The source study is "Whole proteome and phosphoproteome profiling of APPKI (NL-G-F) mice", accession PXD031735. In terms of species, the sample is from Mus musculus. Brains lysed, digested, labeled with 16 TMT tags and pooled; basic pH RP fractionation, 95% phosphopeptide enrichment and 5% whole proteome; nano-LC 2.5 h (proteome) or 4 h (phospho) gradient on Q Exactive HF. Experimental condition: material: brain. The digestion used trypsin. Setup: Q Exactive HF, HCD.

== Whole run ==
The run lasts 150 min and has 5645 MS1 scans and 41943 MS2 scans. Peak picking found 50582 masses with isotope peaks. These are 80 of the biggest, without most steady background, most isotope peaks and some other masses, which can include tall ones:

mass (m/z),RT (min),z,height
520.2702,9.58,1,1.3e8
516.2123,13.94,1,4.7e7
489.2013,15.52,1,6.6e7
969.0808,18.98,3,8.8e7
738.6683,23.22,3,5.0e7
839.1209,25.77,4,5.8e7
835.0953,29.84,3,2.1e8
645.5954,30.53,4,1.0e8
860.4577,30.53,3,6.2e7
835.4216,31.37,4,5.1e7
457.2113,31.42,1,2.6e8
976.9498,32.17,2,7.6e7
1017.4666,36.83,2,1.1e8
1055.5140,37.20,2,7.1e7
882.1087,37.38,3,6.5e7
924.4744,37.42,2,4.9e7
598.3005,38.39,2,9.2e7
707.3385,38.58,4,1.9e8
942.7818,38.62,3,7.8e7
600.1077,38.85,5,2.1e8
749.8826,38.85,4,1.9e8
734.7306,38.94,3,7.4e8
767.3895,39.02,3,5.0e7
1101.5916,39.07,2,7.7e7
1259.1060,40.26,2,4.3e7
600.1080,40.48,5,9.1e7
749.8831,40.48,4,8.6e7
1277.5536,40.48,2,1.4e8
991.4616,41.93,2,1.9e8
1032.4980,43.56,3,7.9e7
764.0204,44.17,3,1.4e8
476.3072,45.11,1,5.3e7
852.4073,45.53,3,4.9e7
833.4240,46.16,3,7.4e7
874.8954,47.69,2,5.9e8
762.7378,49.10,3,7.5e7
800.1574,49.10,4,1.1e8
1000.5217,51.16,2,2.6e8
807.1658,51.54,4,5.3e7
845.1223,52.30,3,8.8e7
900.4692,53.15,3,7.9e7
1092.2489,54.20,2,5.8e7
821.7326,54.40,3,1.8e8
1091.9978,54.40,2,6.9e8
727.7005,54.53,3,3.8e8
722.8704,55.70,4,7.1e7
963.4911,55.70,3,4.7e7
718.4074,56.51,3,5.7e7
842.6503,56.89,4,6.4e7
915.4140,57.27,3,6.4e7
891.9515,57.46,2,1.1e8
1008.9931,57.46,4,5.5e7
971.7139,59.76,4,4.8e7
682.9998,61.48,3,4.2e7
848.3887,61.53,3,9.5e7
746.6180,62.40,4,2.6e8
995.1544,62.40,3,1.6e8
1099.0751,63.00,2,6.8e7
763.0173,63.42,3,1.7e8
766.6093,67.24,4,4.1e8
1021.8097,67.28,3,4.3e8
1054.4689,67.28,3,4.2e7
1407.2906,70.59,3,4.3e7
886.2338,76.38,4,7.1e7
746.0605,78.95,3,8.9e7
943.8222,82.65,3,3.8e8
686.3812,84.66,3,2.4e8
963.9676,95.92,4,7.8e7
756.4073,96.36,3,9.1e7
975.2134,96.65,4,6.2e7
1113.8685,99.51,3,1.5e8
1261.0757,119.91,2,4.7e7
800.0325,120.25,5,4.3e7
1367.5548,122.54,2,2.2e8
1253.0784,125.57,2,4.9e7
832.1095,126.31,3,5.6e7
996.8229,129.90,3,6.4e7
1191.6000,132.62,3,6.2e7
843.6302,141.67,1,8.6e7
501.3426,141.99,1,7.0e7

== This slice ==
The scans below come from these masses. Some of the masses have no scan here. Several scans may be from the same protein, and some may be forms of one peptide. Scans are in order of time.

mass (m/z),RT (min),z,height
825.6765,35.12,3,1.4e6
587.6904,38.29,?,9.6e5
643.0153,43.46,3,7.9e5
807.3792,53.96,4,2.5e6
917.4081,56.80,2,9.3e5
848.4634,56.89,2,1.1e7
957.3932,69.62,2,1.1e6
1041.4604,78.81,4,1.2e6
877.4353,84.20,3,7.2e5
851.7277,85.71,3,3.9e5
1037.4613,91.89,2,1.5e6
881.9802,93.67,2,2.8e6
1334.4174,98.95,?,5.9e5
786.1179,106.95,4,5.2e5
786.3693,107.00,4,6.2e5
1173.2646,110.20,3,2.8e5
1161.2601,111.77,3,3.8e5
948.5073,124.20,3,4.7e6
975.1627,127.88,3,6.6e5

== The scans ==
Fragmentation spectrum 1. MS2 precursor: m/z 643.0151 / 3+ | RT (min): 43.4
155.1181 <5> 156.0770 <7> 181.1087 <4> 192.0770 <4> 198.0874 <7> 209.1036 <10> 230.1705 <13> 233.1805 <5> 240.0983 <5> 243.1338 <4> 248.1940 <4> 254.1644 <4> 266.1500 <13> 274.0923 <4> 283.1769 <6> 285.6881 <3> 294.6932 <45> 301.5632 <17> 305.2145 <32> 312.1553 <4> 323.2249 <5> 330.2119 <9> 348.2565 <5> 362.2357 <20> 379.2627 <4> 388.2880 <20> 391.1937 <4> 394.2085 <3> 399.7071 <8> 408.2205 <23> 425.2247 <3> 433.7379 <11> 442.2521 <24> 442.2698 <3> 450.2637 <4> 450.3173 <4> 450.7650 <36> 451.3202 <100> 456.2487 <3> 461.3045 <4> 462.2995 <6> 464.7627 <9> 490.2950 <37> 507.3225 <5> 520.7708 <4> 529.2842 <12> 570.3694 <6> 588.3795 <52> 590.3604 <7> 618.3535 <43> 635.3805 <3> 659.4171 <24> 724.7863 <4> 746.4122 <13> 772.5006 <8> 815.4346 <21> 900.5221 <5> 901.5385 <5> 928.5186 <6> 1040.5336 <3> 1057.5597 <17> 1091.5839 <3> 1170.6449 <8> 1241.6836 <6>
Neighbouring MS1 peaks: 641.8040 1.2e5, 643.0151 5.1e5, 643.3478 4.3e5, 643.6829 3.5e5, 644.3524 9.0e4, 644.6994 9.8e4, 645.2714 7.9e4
Fragment ions:
- 451.3202: y1
- 588.3795: y2
- 294.6932: y2^2
- 659.4171: y3
- 330.2119: y3^2
- 772.5006: y4
- 901.5385: y5
- 362.2357: b1
- 490.2950: b2
- 618.3535: b3
- 746.4122: b4
- 570.3694: y2-H2O
- 442.2698: y5-H2O^2
- 815.4346: b5-H3PO4
- 928.5186: b6-H3PO4
- 1057.5597: b7-H3PO4
- 1170.6449: b8-H3PO4
- 1241.6836: b9-H3PO4
- 462.2995: a2
- 590.3604: a3
- 181.1087: int(AH-CO)
- 209.1036: int(AH)
- 243.1338: int(LE)
- 305.2145: intact tag
Peptide: (tmtpro)-GQQQS(ph)LELAHK(tmtpro) 99%

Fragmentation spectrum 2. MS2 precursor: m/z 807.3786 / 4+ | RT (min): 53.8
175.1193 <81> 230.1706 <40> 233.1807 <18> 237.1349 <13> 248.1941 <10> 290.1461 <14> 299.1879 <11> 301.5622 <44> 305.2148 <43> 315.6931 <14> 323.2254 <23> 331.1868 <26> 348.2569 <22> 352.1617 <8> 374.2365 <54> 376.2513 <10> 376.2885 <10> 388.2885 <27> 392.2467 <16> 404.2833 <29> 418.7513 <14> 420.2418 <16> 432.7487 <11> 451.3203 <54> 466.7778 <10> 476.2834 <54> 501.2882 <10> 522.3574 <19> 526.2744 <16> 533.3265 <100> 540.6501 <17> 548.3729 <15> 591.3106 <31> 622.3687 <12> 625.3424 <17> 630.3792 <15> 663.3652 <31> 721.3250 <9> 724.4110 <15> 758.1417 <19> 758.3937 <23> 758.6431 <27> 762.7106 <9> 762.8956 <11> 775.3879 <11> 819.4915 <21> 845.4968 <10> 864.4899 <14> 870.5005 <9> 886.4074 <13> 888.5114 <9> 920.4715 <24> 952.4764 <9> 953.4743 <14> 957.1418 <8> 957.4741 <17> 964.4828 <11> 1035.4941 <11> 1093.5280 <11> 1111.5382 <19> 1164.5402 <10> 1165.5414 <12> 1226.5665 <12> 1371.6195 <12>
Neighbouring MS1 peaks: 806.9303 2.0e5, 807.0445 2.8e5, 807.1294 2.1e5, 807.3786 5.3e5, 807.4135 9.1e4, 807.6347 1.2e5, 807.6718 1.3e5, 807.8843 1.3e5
Fragment ions:
- 175.1193: y1
- 290.1461: y2
- 526.2744: y4
- 625.3424: y5
- 724.4110: y6
- 1111.5382: y9
- 1226.5665: y10
- 663.3652: b3
- 466.7778: b5^2
- 964.4828: y8-H2O
- 1093.5280: y9-H2O
- 501.2882: b6-H3PO4^2
- 305.2148: intact tag
Peptide: (tmtpro)-TQELRS(ph)AK(tmtpro)DS(ph)DDEEEVVHVDR via the M+1 peak 98%

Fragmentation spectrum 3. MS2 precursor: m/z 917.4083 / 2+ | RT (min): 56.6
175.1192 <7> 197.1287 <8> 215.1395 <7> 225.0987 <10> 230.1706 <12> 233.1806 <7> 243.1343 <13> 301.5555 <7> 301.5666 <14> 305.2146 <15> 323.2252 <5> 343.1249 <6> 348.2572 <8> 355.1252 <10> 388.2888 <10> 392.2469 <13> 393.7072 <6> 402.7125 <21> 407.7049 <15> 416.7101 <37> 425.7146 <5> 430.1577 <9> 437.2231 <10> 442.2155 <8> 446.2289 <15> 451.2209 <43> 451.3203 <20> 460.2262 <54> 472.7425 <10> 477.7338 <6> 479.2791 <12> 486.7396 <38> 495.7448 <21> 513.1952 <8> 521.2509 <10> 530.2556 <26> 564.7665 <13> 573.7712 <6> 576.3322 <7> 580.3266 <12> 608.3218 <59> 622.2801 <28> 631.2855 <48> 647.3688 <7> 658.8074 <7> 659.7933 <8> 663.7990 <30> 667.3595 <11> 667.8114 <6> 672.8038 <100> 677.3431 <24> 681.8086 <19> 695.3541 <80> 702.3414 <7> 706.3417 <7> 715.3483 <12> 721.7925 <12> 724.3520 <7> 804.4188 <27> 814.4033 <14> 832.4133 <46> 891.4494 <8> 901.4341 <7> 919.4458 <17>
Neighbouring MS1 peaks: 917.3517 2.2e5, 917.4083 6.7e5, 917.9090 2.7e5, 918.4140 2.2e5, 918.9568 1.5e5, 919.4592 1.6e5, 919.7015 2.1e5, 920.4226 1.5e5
Fragment ions:
- 721.7925: y13^2
- 392.2469: b1
- 479.2791: b2
- 608.3218: b3
- 695.3541: b4
- 832.4133: b5
- 919.4458: b6
- 495.7448: b7^2
- 243.1343: y2-H2O
- 521.2509: y10-H3PO4^2
- 564.7665: y11-H3PO4^2
- 672.8038: y13-H3PO4^2
- 677.3431: b4-H2O
- 814.4033: b5-H2O
- 901.4341: b6-H2O
- 486.7396: b7-H2O^2
- 530.2556: b8-H2O^2
- 573.7712: b9-H3PO4^2
- 631.2855: b10-H3PO4^2
- 681.8086: b11-H3PO4^2
- 580.3266: a3
- 667.3595: a4
- 804.4188: a5
- 891.4494: a6
- 197.1287: int(TI-H2O)
- 215.1395: int(TI)
- 225.0987: int(SH)
- 305.2146: intact tag
Peptide: (tmtpro)-SSESHSASS(ph)DTIEL 70%; alternatively (tmtpro)-SSESHSAS(ph)SDTIEL 25%
Too few site-determining ions to place the modification firmly.

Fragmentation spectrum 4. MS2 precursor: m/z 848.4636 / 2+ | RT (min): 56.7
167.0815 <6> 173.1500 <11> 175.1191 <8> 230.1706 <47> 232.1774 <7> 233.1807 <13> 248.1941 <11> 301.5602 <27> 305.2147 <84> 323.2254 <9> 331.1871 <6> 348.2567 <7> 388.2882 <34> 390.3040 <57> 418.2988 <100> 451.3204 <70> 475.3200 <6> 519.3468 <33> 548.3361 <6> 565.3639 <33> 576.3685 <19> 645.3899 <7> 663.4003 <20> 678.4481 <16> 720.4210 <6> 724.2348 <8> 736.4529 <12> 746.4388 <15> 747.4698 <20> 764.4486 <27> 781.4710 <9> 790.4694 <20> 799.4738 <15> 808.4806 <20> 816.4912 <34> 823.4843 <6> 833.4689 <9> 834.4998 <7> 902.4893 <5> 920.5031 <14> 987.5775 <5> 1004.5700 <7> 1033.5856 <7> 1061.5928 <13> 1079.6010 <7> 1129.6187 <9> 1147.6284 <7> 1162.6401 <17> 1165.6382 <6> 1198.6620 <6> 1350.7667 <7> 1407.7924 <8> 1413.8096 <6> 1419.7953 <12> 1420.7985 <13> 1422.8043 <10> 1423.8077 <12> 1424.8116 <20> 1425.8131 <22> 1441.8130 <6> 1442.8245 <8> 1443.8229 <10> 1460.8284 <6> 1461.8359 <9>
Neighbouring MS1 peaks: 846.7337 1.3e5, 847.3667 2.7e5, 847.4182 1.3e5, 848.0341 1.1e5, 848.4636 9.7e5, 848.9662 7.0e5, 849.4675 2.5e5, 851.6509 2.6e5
Fragment ions:
- 451.3204: y1
- 565.3639: y2
- 678.4481: y3
- 418.2988: b1
- 519.3468: b2
- 576.3685: b3
- 663.4003: b4
- 764.4486: b5
- 548.3361: y2-NH3
- 747.4698: y4-H3PO4
- 834.4998: y5-H3PO4
- 1079.6010: y8-H3PO4
- 645.3899: b4-H2O
- 746.4388: b5-H2O
- 833.4689: b6-H2O
- 920.5031: b7-H3PO4
- 1033.5856: b8-H3PO4
- 1147.6284: b9-H3PO4
- 390.3040: a1
- 736.4529: a5
- 799.4738: prec-H3PO4^2
- 305.2147: intact tag
Peptide: (tmtpro)-LTGSTSS(ph)LNK(tmtpro) 90%; alternatively (tmtpro)-LTGSTS(ph)SLNK(tmtpro) 5%
Too few site-determining ions to place the modification firmly.

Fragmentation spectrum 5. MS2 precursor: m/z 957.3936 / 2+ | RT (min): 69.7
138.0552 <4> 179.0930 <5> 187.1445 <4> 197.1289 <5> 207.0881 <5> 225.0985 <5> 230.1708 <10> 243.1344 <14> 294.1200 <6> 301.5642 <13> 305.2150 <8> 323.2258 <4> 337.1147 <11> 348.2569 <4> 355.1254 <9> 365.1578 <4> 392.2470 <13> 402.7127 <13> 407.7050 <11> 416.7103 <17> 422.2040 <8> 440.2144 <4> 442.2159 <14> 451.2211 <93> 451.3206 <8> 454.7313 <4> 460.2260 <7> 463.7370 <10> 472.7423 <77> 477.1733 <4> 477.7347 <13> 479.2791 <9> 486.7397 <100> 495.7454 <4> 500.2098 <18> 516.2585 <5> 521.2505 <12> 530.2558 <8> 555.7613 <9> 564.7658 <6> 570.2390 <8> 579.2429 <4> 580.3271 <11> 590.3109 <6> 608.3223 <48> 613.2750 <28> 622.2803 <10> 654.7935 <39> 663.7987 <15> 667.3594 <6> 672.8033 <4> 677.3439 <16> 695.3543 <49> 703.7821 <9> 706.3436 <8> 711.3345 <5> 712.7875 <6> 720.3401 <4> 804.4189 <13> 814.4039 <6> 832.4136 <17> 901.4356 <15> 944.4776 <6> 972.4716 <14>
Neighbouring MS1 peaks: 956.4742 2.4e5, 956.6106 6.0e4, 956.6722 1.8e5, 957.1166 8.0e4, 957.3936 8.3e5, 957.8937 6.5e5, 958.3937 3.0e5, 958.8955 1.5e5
Fragment ions:
- 392.2470: b1
- 479.2791: b2
- 608.3223: b3
- 695.3543: b4
- 832.4136: b5
- 579.2429: b8^2
- 243.1344: y2-H2O
- 712.7875: y13-H3PO4^2
- 590.3109: b3-H2O
- 677.3439: b4-H2O
- 814.4039: b5-H2O
- 901.4356: b6-H3PO4
- 972.4716: b7-H3PO4
- 486.7397: b7-H3PO4^2
- 530.2558: b8-H3PO4^2
- 570.2390: b8-H2O^2
- 580.3271: a3
- 667.3594: a4
- 804.4189: a5
- 305.2150: intact tag
Peptide: (tmtpro)-SSESHS(ph)ASSDT(ph)IEL 85%; alternatively (tmtpro)-SSESHS(ph)ASS(ph)DTIEL 10%
Too few site-determining ions to place the modification firmly.

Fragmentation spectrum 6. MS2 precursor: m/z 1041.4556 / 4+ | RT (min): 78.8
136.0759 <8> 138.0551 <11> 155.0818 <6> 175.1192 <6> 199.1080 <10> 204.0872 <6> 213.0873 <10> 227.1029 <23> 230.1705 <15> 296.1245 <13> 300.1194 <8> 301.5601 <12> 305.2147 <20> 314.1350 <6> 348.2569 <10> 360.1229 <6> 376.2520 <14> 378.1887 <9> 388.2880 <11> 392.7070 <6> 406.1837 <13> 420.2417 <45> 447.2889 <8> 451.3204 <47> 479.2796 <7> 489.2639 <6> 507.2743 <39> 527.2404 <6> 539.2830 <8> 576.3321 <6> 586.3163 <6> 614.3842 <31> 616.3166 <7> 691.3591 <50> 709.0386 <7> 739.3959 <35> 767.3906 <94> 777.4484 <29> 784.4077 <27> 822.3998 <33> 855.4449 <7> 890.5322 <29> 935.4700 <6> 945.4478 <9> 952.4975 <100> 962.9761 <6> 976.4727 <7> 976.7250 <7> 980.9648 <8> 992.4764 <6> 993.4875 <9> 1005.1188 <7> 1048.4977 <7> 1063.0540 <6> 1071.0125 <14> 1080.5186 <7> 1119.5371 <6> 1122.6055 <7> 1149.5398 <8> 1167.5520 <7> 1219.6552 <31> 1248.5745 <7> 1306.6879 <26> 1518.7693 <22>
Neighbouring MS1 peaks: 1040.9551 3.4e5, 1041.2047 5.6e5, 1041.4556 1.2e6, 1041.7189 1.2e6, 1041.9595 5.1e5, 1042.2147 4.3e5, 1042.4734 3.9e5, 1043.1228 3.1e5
Fragment ions:
- 451.3204: y1
- 614.3842: y2
- 777.4484: y3
- 890.5322: y4
- 420.2417: b1
- 507.2743: b2
- 767.3906: b4
- 993.4875: b6
- 1080.5186: b7
- 1167.5520: b8
- 616.3166: y7-H2O^2
- 489.2639: b2-H2O
- 586.3163: b3-H2O
- 1149.5398: b8-H2O
- 479.2796: a2
- 576.3321: a3
- 739.3959: a4
- 296.1245: int(PES-H2O)
- 300.1194: int(SPD)
- 314.1350: int(PES)
- 360.1229: int(PDM(ox))
- 136.0759: imm(Y)
- 305.2147: intact tag
Peptide: (tmtpro)-DSPYPESSPDM(ox)AEDLS(ph)PS(ph)RRSEN(deam)EDIYYK(tmtpro) 55%; alternatively (tmtpro)-DSPYPESSPDM(ox)AEDLS(ph)PS(ph)RRSENEDIYYK(tmtpro) via the M+1 peak 10%; alternatively (tmtpro)-DSPYPESSPDM(ox)AEDLS(ph)PSRRS(ph)ENEDIYYK(tmtpro) via the M+1 peak 10%

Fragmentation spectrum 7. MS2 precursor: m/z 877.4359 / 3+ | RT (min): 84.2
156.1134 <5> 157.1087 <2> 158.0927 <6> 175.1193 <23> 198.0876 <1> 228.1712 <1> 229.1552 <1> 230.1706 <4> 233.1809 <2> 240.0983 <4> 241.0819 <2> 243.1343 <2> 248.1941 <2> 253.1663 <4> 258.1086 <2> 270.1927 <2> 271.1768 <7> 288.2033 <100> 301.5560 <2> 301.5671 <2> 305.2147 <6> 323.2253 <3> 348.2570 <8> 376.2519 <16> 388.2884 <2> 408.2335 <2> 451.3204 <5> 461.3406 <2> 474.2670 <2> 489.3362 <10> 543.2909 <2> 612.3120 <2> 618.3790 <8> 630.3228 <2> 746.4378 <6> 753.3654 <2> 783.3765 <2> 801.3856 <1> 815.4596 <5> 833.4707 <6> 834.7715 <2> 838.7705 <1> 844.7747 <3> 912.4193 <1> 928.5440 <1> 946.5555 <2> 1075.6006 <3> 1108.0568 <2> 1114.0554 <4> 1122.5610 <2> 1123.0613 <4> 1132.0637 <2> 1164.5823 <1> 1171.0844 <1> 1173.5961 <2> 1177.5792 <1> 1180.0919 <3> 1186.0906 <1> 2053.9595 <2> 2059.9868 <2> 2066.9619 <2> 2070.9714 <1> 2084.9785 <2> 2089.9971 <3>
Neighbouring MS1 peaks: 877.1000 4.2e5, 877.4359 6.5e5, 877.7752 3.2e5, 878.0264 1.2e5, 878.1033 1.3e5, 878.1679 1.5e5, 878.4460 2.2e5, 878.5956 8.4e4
Fragment ions:
- 175.1193: y1
- 288.2033: y2
- 474.2670: y4
- 376.2519: b1
- 489.3362: b2
- 618.3790: b3
- 746.4378: b4
- 833.4707: b5
- 946.5555: b6
- 1075.6006: b7
- 157.1087: y1-H2O
- 158.0927: y1-NH3
- 270.1927: y2-H2O
- 271.1768: y2-NH3
- 543.2909: y5-H3PO4
- 630.3228: y6-H3PO4
- 815.4596: b5-H2O
- 928.5440: b6-H2O
- 1122.5610: b18-H3PO4^2
- 348.2570: a1
- 461.3406: a2
- 240.0983: int(EQ-H2O)
- 243.1343: int(IE)
- 258.1086: int(EQ)
- 305.2147: intact tag
- 1123.0613: b18-H3PO4^2 iso1
Peptide: (tmtpro)-AIEQSIEQEEGLNRSS(ph)ADLR via the M+1 peak 85%; alternatively (tmtpro)-AIEQSIEQEEGLNRS(ph)SADLR via the M+1 peak 15%
Too few site-determining ions to place the modification firmly.

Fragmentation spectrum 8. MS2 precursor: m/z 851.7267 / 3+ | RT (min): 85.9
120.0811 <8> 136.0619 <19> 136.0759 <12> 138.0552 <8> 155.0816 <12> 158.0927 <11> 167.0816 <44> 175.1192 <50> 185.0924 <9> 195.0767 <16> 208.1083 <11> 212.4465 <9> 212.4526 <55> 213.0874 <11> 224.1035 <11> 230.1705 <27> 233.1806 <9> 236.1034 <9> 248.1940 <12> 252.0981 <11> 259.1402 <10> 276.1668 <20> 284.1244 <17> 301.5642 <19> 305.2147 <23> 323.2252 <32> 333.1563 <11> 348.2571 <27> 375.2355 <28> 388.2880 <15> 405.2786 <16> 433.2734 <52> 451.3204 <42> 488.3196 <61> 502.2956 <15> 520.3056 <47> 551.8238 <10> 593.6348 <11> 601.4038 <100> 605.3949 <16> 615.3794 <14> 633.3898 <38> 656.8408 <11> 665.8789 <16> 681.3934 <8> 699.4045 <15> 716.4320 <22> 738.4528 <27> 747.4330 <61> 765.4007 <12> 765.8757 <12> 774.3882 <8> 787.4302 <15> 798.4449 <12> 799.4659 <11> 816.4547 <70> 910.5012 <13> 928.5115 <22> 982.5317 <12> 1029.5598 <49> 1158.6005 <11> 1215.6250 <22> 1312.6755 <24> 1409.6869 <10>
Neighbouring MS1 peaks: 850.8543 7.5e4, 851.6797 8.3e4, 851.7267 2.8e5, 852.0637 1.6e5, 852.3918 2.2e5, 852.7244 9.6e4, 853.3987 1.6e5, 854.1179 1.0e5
Fragment ions: none made
Peptide: none found

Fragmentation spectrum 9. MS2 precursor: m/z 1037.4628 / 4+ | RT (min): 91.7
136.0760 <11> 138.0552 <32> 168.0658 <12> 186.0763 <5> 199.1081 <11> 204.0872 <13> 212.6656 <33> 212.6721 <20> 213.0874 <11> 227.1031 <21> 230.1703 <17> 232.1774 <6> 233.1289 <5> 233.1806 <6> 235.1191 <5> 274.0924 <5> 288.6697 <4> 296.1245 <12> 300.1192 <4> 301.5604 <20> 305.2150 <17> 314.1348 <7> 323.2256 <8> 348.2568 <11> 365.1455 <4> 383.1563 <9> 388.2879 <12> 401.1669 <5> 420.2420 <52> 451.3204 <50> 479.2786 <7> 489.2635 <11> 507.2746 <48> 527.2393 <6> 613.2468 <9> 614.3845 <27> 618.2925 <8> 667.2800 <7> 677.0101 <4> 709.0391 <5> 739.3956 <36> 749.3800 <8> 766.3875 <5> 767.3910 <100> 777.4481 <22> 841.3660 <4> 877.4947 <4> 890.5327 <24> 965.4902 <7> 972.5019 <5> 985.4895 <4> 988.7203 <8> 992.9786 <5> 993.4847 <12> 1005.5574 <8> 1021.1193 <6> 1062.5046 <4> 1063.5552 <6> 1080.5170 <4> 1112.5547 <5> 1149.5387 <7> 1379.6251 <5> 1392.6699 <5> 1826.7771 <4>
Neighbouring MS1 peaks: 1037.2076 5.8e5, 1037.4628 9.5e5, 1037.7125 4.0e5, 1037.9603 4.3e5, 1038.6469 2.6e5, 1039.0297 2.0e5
Fragment ions:
- 451.3204: y1
- 614.3845: y2
- 777.4481: y3
- 890.5327: y4
- 1005.5574: y5
- 420.2420: b1
- 507.2746: b2
- 767.3910: b4
- 993.4847: b6
- 1080.5170: b7
- 1379.6251: b10
- 489.2635: b2-H2O
- 749.3800: b4-H2O
- 1062.5046: b7-H2O
- 1149.5387: b8-H2O
- 479.2786: a2
- 739.3956: a4
- 965.4902: a6
- 199.1081: int(PE-CO)
- 213.0874: int(PD)
- 227.1031: int(PE)
- 296.1245: int(PES-H2O)
- 300.1192: int(SPD)
- 314.1348: int(PES)
- 401.1669: int(PESS)
- 613.2468: int(PESSPD)
- 136.0760: imm(Y)
- 305.2150: intact tag
Peptide: (tmtpro)-DSPYPESSPDMAEDLS(ph)PSRRS(ph)ENEDIYYK(tmtpro) via the M+1 peak 20%; alternatively (tmtpro)-DSPYPESSPDMAEDLS(ph)PS(ph)RRSENEDIYYK(tmtpro) via the M+1 peak 20%; alternatively (tmtpro)-DSPYPESSPDMAEDLS(ph)PS(ph)RRSEN(deam)EDIYYK(tmtpro) 15%; alternatively (tmtpro)-DSPYPESS(ph)PDMAEDLS(ph)PSRRSENEDIYYK(tmtpro) via the M+1 peak 15%

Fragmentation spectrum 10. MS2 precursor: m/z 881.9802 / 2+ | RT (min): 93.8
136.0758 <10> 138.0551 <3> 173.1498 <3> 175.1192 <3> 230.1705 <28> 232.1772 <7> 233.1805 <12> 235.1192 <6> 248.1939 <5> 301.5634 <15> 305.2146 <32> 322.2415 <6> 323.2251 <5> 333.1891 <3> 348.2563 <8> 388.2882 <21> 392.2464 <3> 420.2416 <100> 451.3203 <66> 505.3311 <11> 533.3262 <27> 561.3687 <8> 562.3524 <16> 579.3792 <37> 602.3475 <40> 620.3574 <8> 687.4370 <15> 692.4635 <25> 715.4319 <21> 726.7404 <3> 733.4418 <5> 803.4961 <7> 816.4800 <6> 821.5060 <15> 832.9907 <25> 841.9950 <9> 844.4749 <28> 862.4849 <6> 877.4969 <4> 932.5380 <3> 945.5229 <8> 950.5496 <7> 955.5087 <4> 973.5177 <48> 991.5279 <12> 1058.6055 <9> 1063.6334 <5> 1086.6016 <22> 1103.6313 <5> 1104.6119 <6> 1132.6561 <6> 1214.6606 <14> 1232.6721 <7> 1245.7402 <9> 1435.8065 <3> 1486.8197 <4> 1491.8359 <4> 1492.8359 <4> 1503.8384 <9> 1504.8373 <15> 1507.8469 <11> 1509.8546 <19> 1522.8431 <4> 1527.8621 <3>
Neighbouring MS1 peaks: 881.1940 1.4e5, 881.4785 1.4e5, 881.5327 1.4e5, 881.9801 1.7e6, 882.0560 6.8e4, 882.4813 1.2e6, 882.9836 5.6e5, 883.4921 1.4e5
Fragment ions:
- 451.3203: y1
- 579.3792: y2
- 692.4635: y3
- 821.5060: y4
- 950.5496: y5
- 1063.6334: y6
- 420.2416: b1
- 533.3262: b2
- 561.3687: y2-H2O
- 562.3524: y2-NH3
- 803.4961: y4-H2O
- 932.5380: y5-H2O
- 1132.6561: y7-H3PO4
- 1245.7402: y8-H3PO4
- 602.3475: b3-H3PO4
- 715.4319: b4-H3PO4
- 844.4749: b5-H3PO4
- 973.5177: b6-H3PO4
- 1086.6016: b7-H3PO4
- 1214.6606: b8-H3PO4
- 392.2464: a1
- 505.3311: a2
- 832.9907: prec-H3PO4^2
- 305.2146: intact tag
Peptide: (tmtpro)-DLS(ph)LEEIQK(tmtpro) 99%

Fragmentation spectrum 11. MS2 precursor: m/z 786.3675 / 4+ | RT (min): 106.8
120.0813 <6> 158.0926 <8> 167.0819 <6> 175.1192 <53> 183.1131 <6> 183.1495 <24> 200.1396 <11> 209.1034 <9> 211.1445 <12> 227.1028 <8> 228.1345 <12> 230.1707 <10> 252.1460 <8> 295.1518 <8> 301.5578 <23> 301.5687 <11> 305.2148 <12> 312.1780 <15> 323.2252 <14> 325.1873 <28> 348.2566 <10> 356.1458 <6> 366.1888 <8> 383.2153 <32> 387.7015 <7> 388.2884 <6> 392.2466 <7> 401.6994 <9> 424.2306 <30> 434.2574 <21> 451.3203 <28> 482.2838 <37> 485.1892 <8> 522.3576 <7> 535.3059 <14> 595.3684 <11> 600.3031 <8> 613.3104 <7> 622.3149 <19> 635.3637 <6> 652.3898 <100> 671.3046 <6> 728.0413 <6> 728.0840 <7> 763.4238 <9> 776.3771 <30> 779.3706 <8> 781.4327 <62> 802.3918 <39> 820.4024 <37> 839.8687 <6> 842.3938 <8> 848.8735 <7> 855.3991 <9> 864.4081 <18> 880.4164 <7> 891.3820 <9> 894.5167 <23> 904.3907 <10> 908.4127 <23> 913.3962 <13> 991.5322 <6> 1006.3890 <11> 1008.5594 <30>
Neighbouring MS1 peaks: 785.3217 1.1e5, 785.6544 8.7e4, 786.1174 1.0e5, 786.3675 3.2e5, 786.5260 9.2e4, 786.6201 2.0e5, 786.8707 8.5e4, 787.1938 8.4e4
Fragment ions:
- 175.1192: y1
- 312.1780: y2
- 383.2153: y3
- 482.2838: y4
- 595.3684: y5
- 652.3898: y6
- 781.4327: y7
- 894.5167: y8
- 1008.5594: y9
- 434.2574: b1
- 535.3059: b2
- 158.0926: y1-NH3
- 295.1518: y2-NH3
- 366.1888: y3-NH3
- 635.3637: y6-NH3
- 763.4238: y7-H2O
- 991.5322: y9-NH3
- 820.4024: b5-H3PO4
- 671.3046: b9-H3PO4^2
- 848.8735: b12-H3PO4^2
- 913.3962: b13-H3PO4^2
- 183.1495: int(PL-CO)
- 200.1396: int(LN-CO)
- 209.1034: int(AH)
- 211.1445: int(PL)
- 227.1028: int(PE)
- 228.1345: int(LN)
- 325.1873: int(PLN)
- 356.1458: int(PEE)
- 485.1892: int(PEEE)
- 305.2148: intact tag
Peptide: (tmtpro)-ETT(ph)SDPSRT(ph)PEEEPLNLEGLVAHR via the M+1 peak 35%; alternatively (tmtpro)-ETTS(ph)DPSRT(ph)PEEEPLNLEGLVAHR via the M+1 peak 35%; alternatively (tmtpro)-ETT(ph)SDPS(ph)RTPEEEPLNLEGLVAHR via the M+1 peak 10%; alternatively (tmtpro)-ETTS(ph)DPS(ph)RTPEEEPLNLEGLVAHR via the M+1 peak 10%
Too few site-determining ions to place the modification firmly.

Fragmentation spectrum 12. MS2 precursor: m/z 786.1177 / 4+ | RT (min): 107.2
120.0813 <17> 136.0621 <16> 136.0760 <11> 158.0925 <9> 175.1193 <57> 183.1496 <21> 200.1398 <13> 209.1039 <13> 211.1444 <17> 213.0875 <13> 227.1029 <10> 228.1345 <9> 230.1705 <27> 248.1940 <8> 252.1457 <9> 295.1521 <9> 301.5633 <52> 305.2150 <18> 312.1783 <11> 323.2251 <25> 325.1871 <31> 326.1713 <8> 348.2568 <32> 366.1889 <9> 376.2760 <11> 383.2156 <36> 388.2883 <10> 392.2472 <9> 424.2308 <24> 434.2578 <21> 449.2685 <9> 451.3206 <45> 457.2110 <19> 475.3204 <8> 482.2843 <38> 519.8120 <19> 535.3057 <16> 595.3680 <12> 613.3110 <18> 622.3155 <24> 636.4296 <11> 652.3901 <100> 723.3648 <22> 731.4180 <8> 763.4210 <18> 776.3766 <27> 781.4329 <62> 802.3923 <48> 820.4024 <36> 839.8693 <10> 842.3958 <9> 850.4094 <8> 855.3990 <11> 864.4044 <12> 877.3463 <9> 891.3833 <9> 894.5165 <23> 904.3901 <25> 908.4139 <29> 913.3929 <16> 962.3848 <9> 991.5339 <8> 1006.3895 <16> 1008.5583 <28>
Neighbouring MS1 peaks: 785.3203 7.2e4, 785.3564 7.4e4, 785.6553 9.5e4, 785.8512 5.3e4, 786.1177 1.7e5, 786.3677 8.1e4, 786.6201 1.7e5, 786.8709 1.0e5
Fragment ions:
- 175.1193: y1
- 312.1783: y2
- 383.2156: y3
- 482.2843: y4
- 595.3680: y5
- 652.3901: y6
- 781.4329: y7
- 894.5165: y8
- 1008.5583: y9
- 434.2578: b1
- 535.3057: b2
- 962.3848: b13^2
- 158.0925: y1-NH3
- 295.1521: y2-NH3
- 366.1889: y3-NH3
- 763.4210: y7-H2O
- 991.5339: y9-NH3
- 820.4024: b5-H3PO4
- 913.3929: b13-H3PO4^2
- 325.1871: int(PLN)
- 305.2150: intact tag
Peptide: (tmtpro)-ETT(ph)SDPSRT(ph)PEEEPLNLEGLVAHR 35%; alternatively (tmtpro)-ETTS(ph)DPSRT(ph)PEEEPLNLEGLVAHR 30%; alternatively (tmtpro)-ETT(ph)SDPS(ph)RTPEEEPLNLEGLVAHR 15%; alternatively (tmtpro)-ETTS(ph)DPS(ph)RTPEEEPLNLEGLVAHR 10%
Too few site-determining ions to place the modification firmly.

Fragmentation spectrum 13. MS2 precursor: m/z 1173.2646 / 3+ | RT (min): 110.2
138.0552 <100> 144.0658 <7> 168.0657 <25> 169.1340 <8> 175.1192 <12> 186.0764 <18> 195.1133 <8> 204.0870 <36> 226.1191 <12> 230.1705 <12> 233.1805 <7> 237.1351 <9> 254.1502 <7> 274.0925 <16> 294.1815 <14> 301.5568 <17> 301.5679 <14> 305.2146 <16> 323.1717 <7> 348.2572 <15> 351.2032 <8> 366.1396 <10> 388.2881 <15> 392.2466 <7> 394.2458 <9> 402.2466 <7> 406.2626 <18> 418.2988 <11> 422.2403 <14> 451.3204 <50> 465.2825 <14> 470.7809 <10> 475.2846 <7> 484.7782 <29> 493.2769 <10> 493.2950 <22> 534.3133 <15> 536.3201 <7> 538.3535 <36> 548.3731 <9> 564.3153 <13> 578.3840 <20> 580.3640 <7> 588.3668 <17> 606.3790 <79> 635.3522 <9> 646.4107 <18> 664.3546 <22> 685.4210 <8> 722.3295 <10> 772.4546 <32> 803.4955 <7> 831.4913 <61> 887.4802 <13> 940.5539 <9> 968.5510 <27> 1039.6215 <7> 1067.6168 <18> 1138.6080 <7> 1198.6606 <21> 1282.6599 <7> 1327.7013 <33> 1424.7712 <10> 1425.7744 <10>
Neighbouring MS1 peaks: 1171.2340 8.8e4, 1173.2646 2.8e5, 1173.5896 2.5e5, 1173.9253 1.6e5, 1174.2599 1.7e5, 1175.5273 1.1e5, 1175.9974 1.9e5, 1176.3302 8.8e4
Fragment ions:
- 451.3204: y1
- 538.3535: y2
- 685.4210: y3
- 772.4546: y4
- 887.4802: y5
- 406.2626: b1
- 493.2950: b2
- 606.3790: b3
- 831.4913: b5
- 968.5510: b6
- 484.7782: b6^2
- 1067.6168: b7
- 534.3133: b7^2
- 1198.6606: b8
- 1327.7013: b9
- 664.3546: b9^2
- 475.2846: b2-H2O
- 588.3668: b3-H2O
- 578.3840: a3
- 803.4955: a5
- 940.5539: a6
- 1039.6215: a7
- 195.1133: int(PP)
- 226.1191: int(PQ)
- 237.1351: int(HV)
- 254.1502: int(PVG)
- 294.1815: int(PPV)
- 351.2032: int(PPVG)
- 422.2403: int(PPVGA)
- 493.2769: int(PPVGAA)
- 722.3295: int(PQHVME)
- 305.2146: intact tag
Peptide: (tmtpro)-TSLPQHVMEPPVGAAAAGTS(ph)GSSLDSFSK(tmtpro) 30%; alternatively (tmtpro)-TSLPQHVMEPPVGAAAAGTSGS(ph)SLDSFSK(tmtpro) 20%; alternatively (tmtpro)-TSLPQHVMEPPVGAAAAGT(ph)SGSSLDSFSK(tmtpro) 20%; alternatively (tmtpro)-TSLPQHVMEPPVGAAAAGTSGSS(ph)LDSFSK(tmtpro) 20%
Too few site-determining ions to place the modification firmly.

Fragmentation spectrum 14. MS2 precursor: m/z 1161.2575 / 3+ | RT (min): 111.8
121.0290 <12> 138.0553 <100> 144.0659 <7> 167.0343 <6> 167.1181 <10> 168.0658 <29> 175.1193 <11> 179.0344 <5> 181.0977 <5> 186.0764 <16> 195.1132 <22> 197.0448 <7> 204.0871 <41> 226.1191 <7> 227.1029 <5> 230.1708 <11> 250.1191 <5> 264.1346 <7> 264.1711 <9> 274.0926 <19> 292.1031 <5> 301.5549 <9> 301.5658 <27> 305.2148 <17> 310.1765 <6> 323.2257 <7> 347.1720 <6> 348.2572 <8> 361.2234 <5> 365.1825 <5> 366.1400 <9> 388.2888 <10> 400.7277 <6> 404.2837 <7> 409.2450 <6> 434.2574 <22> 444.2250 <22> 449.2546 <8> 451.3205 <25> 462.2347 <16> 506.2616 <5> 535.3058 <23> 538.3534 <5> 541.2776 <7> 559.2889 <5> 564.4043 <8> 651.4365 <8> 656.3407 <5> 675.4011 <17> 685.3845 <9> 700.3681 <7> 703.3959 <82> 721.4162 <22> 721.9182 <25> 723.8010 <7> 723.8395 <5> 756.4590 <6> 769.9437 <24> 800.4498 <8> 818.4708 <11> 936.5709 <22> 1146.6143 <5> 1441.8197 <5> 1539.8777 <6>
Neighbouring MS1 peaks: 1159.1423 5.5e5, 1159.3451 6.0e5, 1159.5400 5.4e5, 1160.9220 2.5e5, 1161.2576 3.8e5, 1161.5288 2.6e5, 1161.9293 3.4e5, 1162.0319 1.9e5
Fragment ions:
- 451.3205: y1
- 564.4043: y2
- 651.4365: y3
- 936.5709: y6
- 434.2574: b1
- 535.3058: b2
- 703.3959: b4
- 800.4498: b5
- 1441.8197: y11-H3PO4
- 721.4162: y11-H3PO4^2
- 769.9437: y12-H3PO4^2
- 818.4708: y13-H3PO4^2
- 685.3845: b4-H2O
- 675.4011: a4
- 305.2148: intact tag
- 721.9182: y11-H3PO4^2 iso1
Peptide: (tmtpro)-ETPAPPPST(ph)PPPPPPPPPEIS(ph)PSTSLK(tmtpro) via the M+1 peak 70%; alternatively (tmtpro)-ETPAPPPS(ph)TPPPPPPPPPEIS(ph)PSTSLK(tmtpro) via the M+1 peak 20%
Too few site-determining ions to place the modification firmly.

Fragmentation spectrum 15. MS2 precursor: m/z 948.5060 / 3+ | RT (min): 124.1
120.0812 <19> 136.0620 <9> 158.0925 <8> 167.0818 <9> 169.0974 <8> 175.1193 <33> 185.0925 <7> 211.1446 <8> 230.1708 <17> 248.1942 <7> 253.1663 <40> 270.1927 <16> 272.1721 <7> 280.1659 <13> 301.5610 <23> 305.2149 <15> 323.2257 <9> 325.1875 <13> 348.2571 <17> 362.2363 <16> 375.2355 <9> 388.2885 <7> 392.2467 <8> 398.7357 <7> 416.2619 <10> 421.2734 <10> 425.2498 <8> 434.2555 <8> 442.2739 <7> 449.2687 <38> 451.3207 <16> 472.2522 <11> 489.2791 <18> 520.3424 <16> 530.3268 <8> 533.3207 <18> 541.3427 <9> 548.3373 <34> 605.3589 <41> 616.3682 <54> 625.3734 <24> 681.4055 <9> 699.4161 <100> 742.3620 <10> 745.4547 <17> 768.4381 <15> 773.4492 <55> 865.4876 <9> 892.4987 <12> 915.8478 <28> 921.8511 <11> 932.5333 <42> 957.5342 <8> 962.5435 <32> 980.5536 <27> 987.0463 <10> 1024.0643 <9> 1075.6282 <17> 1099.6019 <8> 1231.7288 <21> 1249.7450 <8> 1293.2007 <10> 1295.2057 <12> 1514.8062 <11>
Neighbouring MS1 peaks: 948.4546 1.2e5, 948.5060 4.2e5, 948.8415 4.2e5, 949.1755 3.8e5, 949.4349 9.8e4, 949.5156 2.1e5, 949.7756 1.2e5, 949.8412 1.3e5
Fragment ions:
- 175.1193: y1
- 375.2355: y3
- 489.2791: y4
- 699.4161: y6
- 362.2363: b1
- 449.2687: b2
- 548.3373: b3
- 605.3589: b4
- 773.4492: b6
- 957.5342: b8
- 1514.8062: b13
- 892.4987: b15^2
- 158.0925: y1-NH3
- 472.2522: y4-NH3
- 681.4055: y6-H2O
- 768.4381: y7-H3PO4
- 865.4876: y8-H3PO4
- 962.5435: y9-H3PO4
- 1231.7288: y11-H3PO4
- 616.3682: y11-H3PO4^2
- 987.0463: y18-H3PO4^2
- 1099.6019: y21-H3PO4^2
- 530.3268: b3-H2O
- 980.5536: b17-H2O^2
- 1024.0643: b18-H3PO4^2
- 421.2734: a2
- 520.3424: a3
- 745.4547: a6
- 915.8478: prec-H3PO4^3
- 167.0818: int(PS-H2O)
- 169.0974: int(PA)
- 185.0925: int(PS)
- 211.1446: int(PI)
- 270.1927: int(LR)
- 325.1875: int(PIN)
- 305.2149: intact tag
Peptide: (tmtpro)-GSVGPAPSLSELDLRPPS(ph)PINLSR 99%

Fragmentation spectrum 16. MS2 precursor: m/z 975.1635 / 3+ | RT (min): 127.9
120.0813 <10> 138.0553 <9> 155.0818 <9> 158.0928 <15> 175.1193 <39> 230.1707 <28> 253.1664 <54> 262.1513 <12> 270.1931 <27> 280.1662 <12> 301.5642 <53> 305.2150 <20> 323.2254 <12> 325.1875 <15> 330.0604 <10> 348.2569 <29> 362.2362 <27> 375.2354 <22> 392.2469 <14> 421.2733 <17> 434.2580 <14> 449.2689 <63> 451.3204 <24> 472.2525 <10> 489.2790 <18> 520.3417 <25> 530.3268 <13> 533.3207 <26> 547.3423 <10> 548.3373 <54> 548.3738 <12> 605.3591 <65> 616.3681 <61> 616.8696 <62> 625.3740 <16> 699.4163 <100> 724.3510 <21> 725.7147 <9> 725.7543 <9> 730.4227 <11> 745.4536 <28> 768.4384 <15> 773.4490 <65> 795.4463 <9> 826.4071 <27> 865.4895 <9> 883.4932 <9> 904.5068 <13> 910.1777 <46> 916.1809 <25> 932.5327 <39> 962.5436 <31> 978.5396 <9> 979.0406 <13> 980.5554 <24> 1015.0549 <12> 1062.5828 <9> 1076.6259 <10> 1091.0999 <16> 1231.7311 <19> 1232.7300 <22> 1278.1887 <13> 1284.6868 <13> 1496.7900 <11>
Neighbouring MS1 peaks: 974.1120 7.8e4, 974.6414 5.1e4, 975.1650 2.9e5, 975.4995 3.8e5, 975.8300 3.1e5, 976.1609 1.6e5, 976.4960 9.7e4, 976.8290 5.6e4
Relative to scan 15, the neutral mass is about 79.97 Da heavier. Shared peaks include that scan's b2, b3, b4, b6, y1, y3, y4 and y6.
Fragment ions:
- 175.1193: y1
- 262.1513: y2
- 375.2354: y3
- 489.2790: y4
- 699.4163: y6
- 362.2362: b1
- 449.2689: b2
- 548.3373: b3
- 605.3591: b4
- 773.4490: b6
- 158.0928: y1-NH3
- 472.2525: y4-NH3
- 768.4384: y7-H3PO4
- 865.4895: y8-H3PO4
- 962.5436: y9-H3PO4
- 1231.7311: y11-H3PO4
- 616.3681: y11-H3PO4^2
- 730.4227: y13-H3PO4^2
- 530.3268: b3-H2O
- 1496.7900: b13-H3PO4
- 883.4932: b15-H3PO4^2
- 980.5554: b17-H3PO4^2
- 421.2733: a2
- 520.3417: a3
- 745.4536: a6
- 155.0818: int(GP)
- 270.1931: int(LR)
- 325.1875: int(PIN)
- 305.2150: intact tag
- 616.8696: y11-H3PO4^2 iso1
- 1232.7300: y11-H3PO4 iso1
Peptide: (tmtpro)-GSVGPAPS(ph)LSELDLRPPS(ph)PINLSR 70%; alternatively (tmtpro)-GSVGPAPSLS(ph)ELDLRPPS(ph)PINLSR 30%
Too few site-determining ions to place the modification firmly.

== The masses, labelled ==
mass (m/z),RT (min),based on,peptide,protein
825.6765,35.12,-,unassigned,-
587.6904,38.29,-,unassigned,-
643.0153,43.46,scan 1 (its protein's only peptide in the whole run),(tmtpro)-GQQQS(ph)LELAHK(tmtpro),Zdbf2 (rests on one peptide)
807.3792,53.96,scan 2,(tmtpro)-TQELRS(ph)AK(tmtpro)DS(ph)DDEEEVVHVDR via the M+1 peak,Stx1b
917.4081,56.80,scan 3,(tmtpro)-SSESHSASS(ph)DTIEL (site uncertain),Prrt3
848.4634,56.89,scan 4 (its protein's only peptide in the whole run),(tmtpro)-LTGSTSS(ph)LNK(tmtpro) (site uncertain),Exoc1 (rests on one peptide)
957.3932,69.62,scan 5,(tmtpro)-SSESHS(ph)ASSDT(ph)IEL (site uncertain),Prrt3
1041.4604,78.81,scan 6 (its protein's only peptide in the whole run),(tmtpro)-DSPYPESSPDM(ox)AEDLS(ph)PS(ph)RRSEN(deam)EDIYYK(tmtpro) (uncertain),"Adgrl2, if the peptide is right (rests on one peptide)"
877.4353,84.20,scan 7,(tmtpro)-AIEQSIEQEEGLNRSS(ph)ADLR via the M+1 peak (site uncertain),Stx1b
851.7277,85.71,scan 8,unassigned,-
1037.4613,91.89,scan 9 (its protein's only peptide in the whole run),(tmtpro)-DSPYPESSPDMAEDLS(ph)PSRRS(ph)ENEDIYYK(tmtpro) via the M+1 peak (only a guess),"Adgrl2, if the peptide is right (rests on one peptide)"
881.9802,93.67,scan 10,(tmtpro)-DLS(ph)LEEIQK(tmtpro),Stmn1 (or a close relative)
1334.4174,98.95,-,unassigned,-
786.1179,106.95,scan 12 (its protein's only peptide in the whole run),(tmtpro)-ETT(ph)SDPSRT(ph)PEEEPLNLEGLVAHR (site uncertain),Tns1 (rests on one peptide)
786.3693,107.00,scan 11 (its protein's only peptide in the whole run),(tmtpro)-ETT(ph)SDPSRT(ph)PEEEPLNLEGLVAHR via the M+1 peak (site uncertain),Tns1 (rests on one peptide)
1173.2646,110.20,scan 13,(tmtpro)-TSLPQHVMEPPVGAAAAGTS(ph)GSSLDSFSK(tmtpro) (site uncertain),Prrt3
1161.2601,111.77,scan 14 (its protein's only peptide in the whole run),(tmtpro)-ETPAPPPST(ph)PPPPPPPPPEIS(ph)PSTSLK(tmtpro) via the M+1 peak (site uncertain),Kank4 (rests on one peptide)
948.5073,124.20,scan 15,(tmtpro)-GSVGPAPSLSELDLRPPS(ph)PINLSR,Prrt3
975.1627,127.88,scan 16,(tmtpro)-GSVGPAPS(ph)LSELDLRPPS(ph)PINLSR (site uncertain),Prrt3

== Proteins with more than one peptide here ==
- Scans 2 and 7: 2 peptides of Syntaxin-1B (Stx1b, P61264). These scans cover residues 5-25 and 94-113 of its 288 residues.
- Scans 3, 5, 13, 15 and 16: 3 peptides of Proline-rich transmembrane protein 3 (Prrt3, Q6PE13). These scans cover residues 782-805, 873-901 and 958-971 of its 971 residues.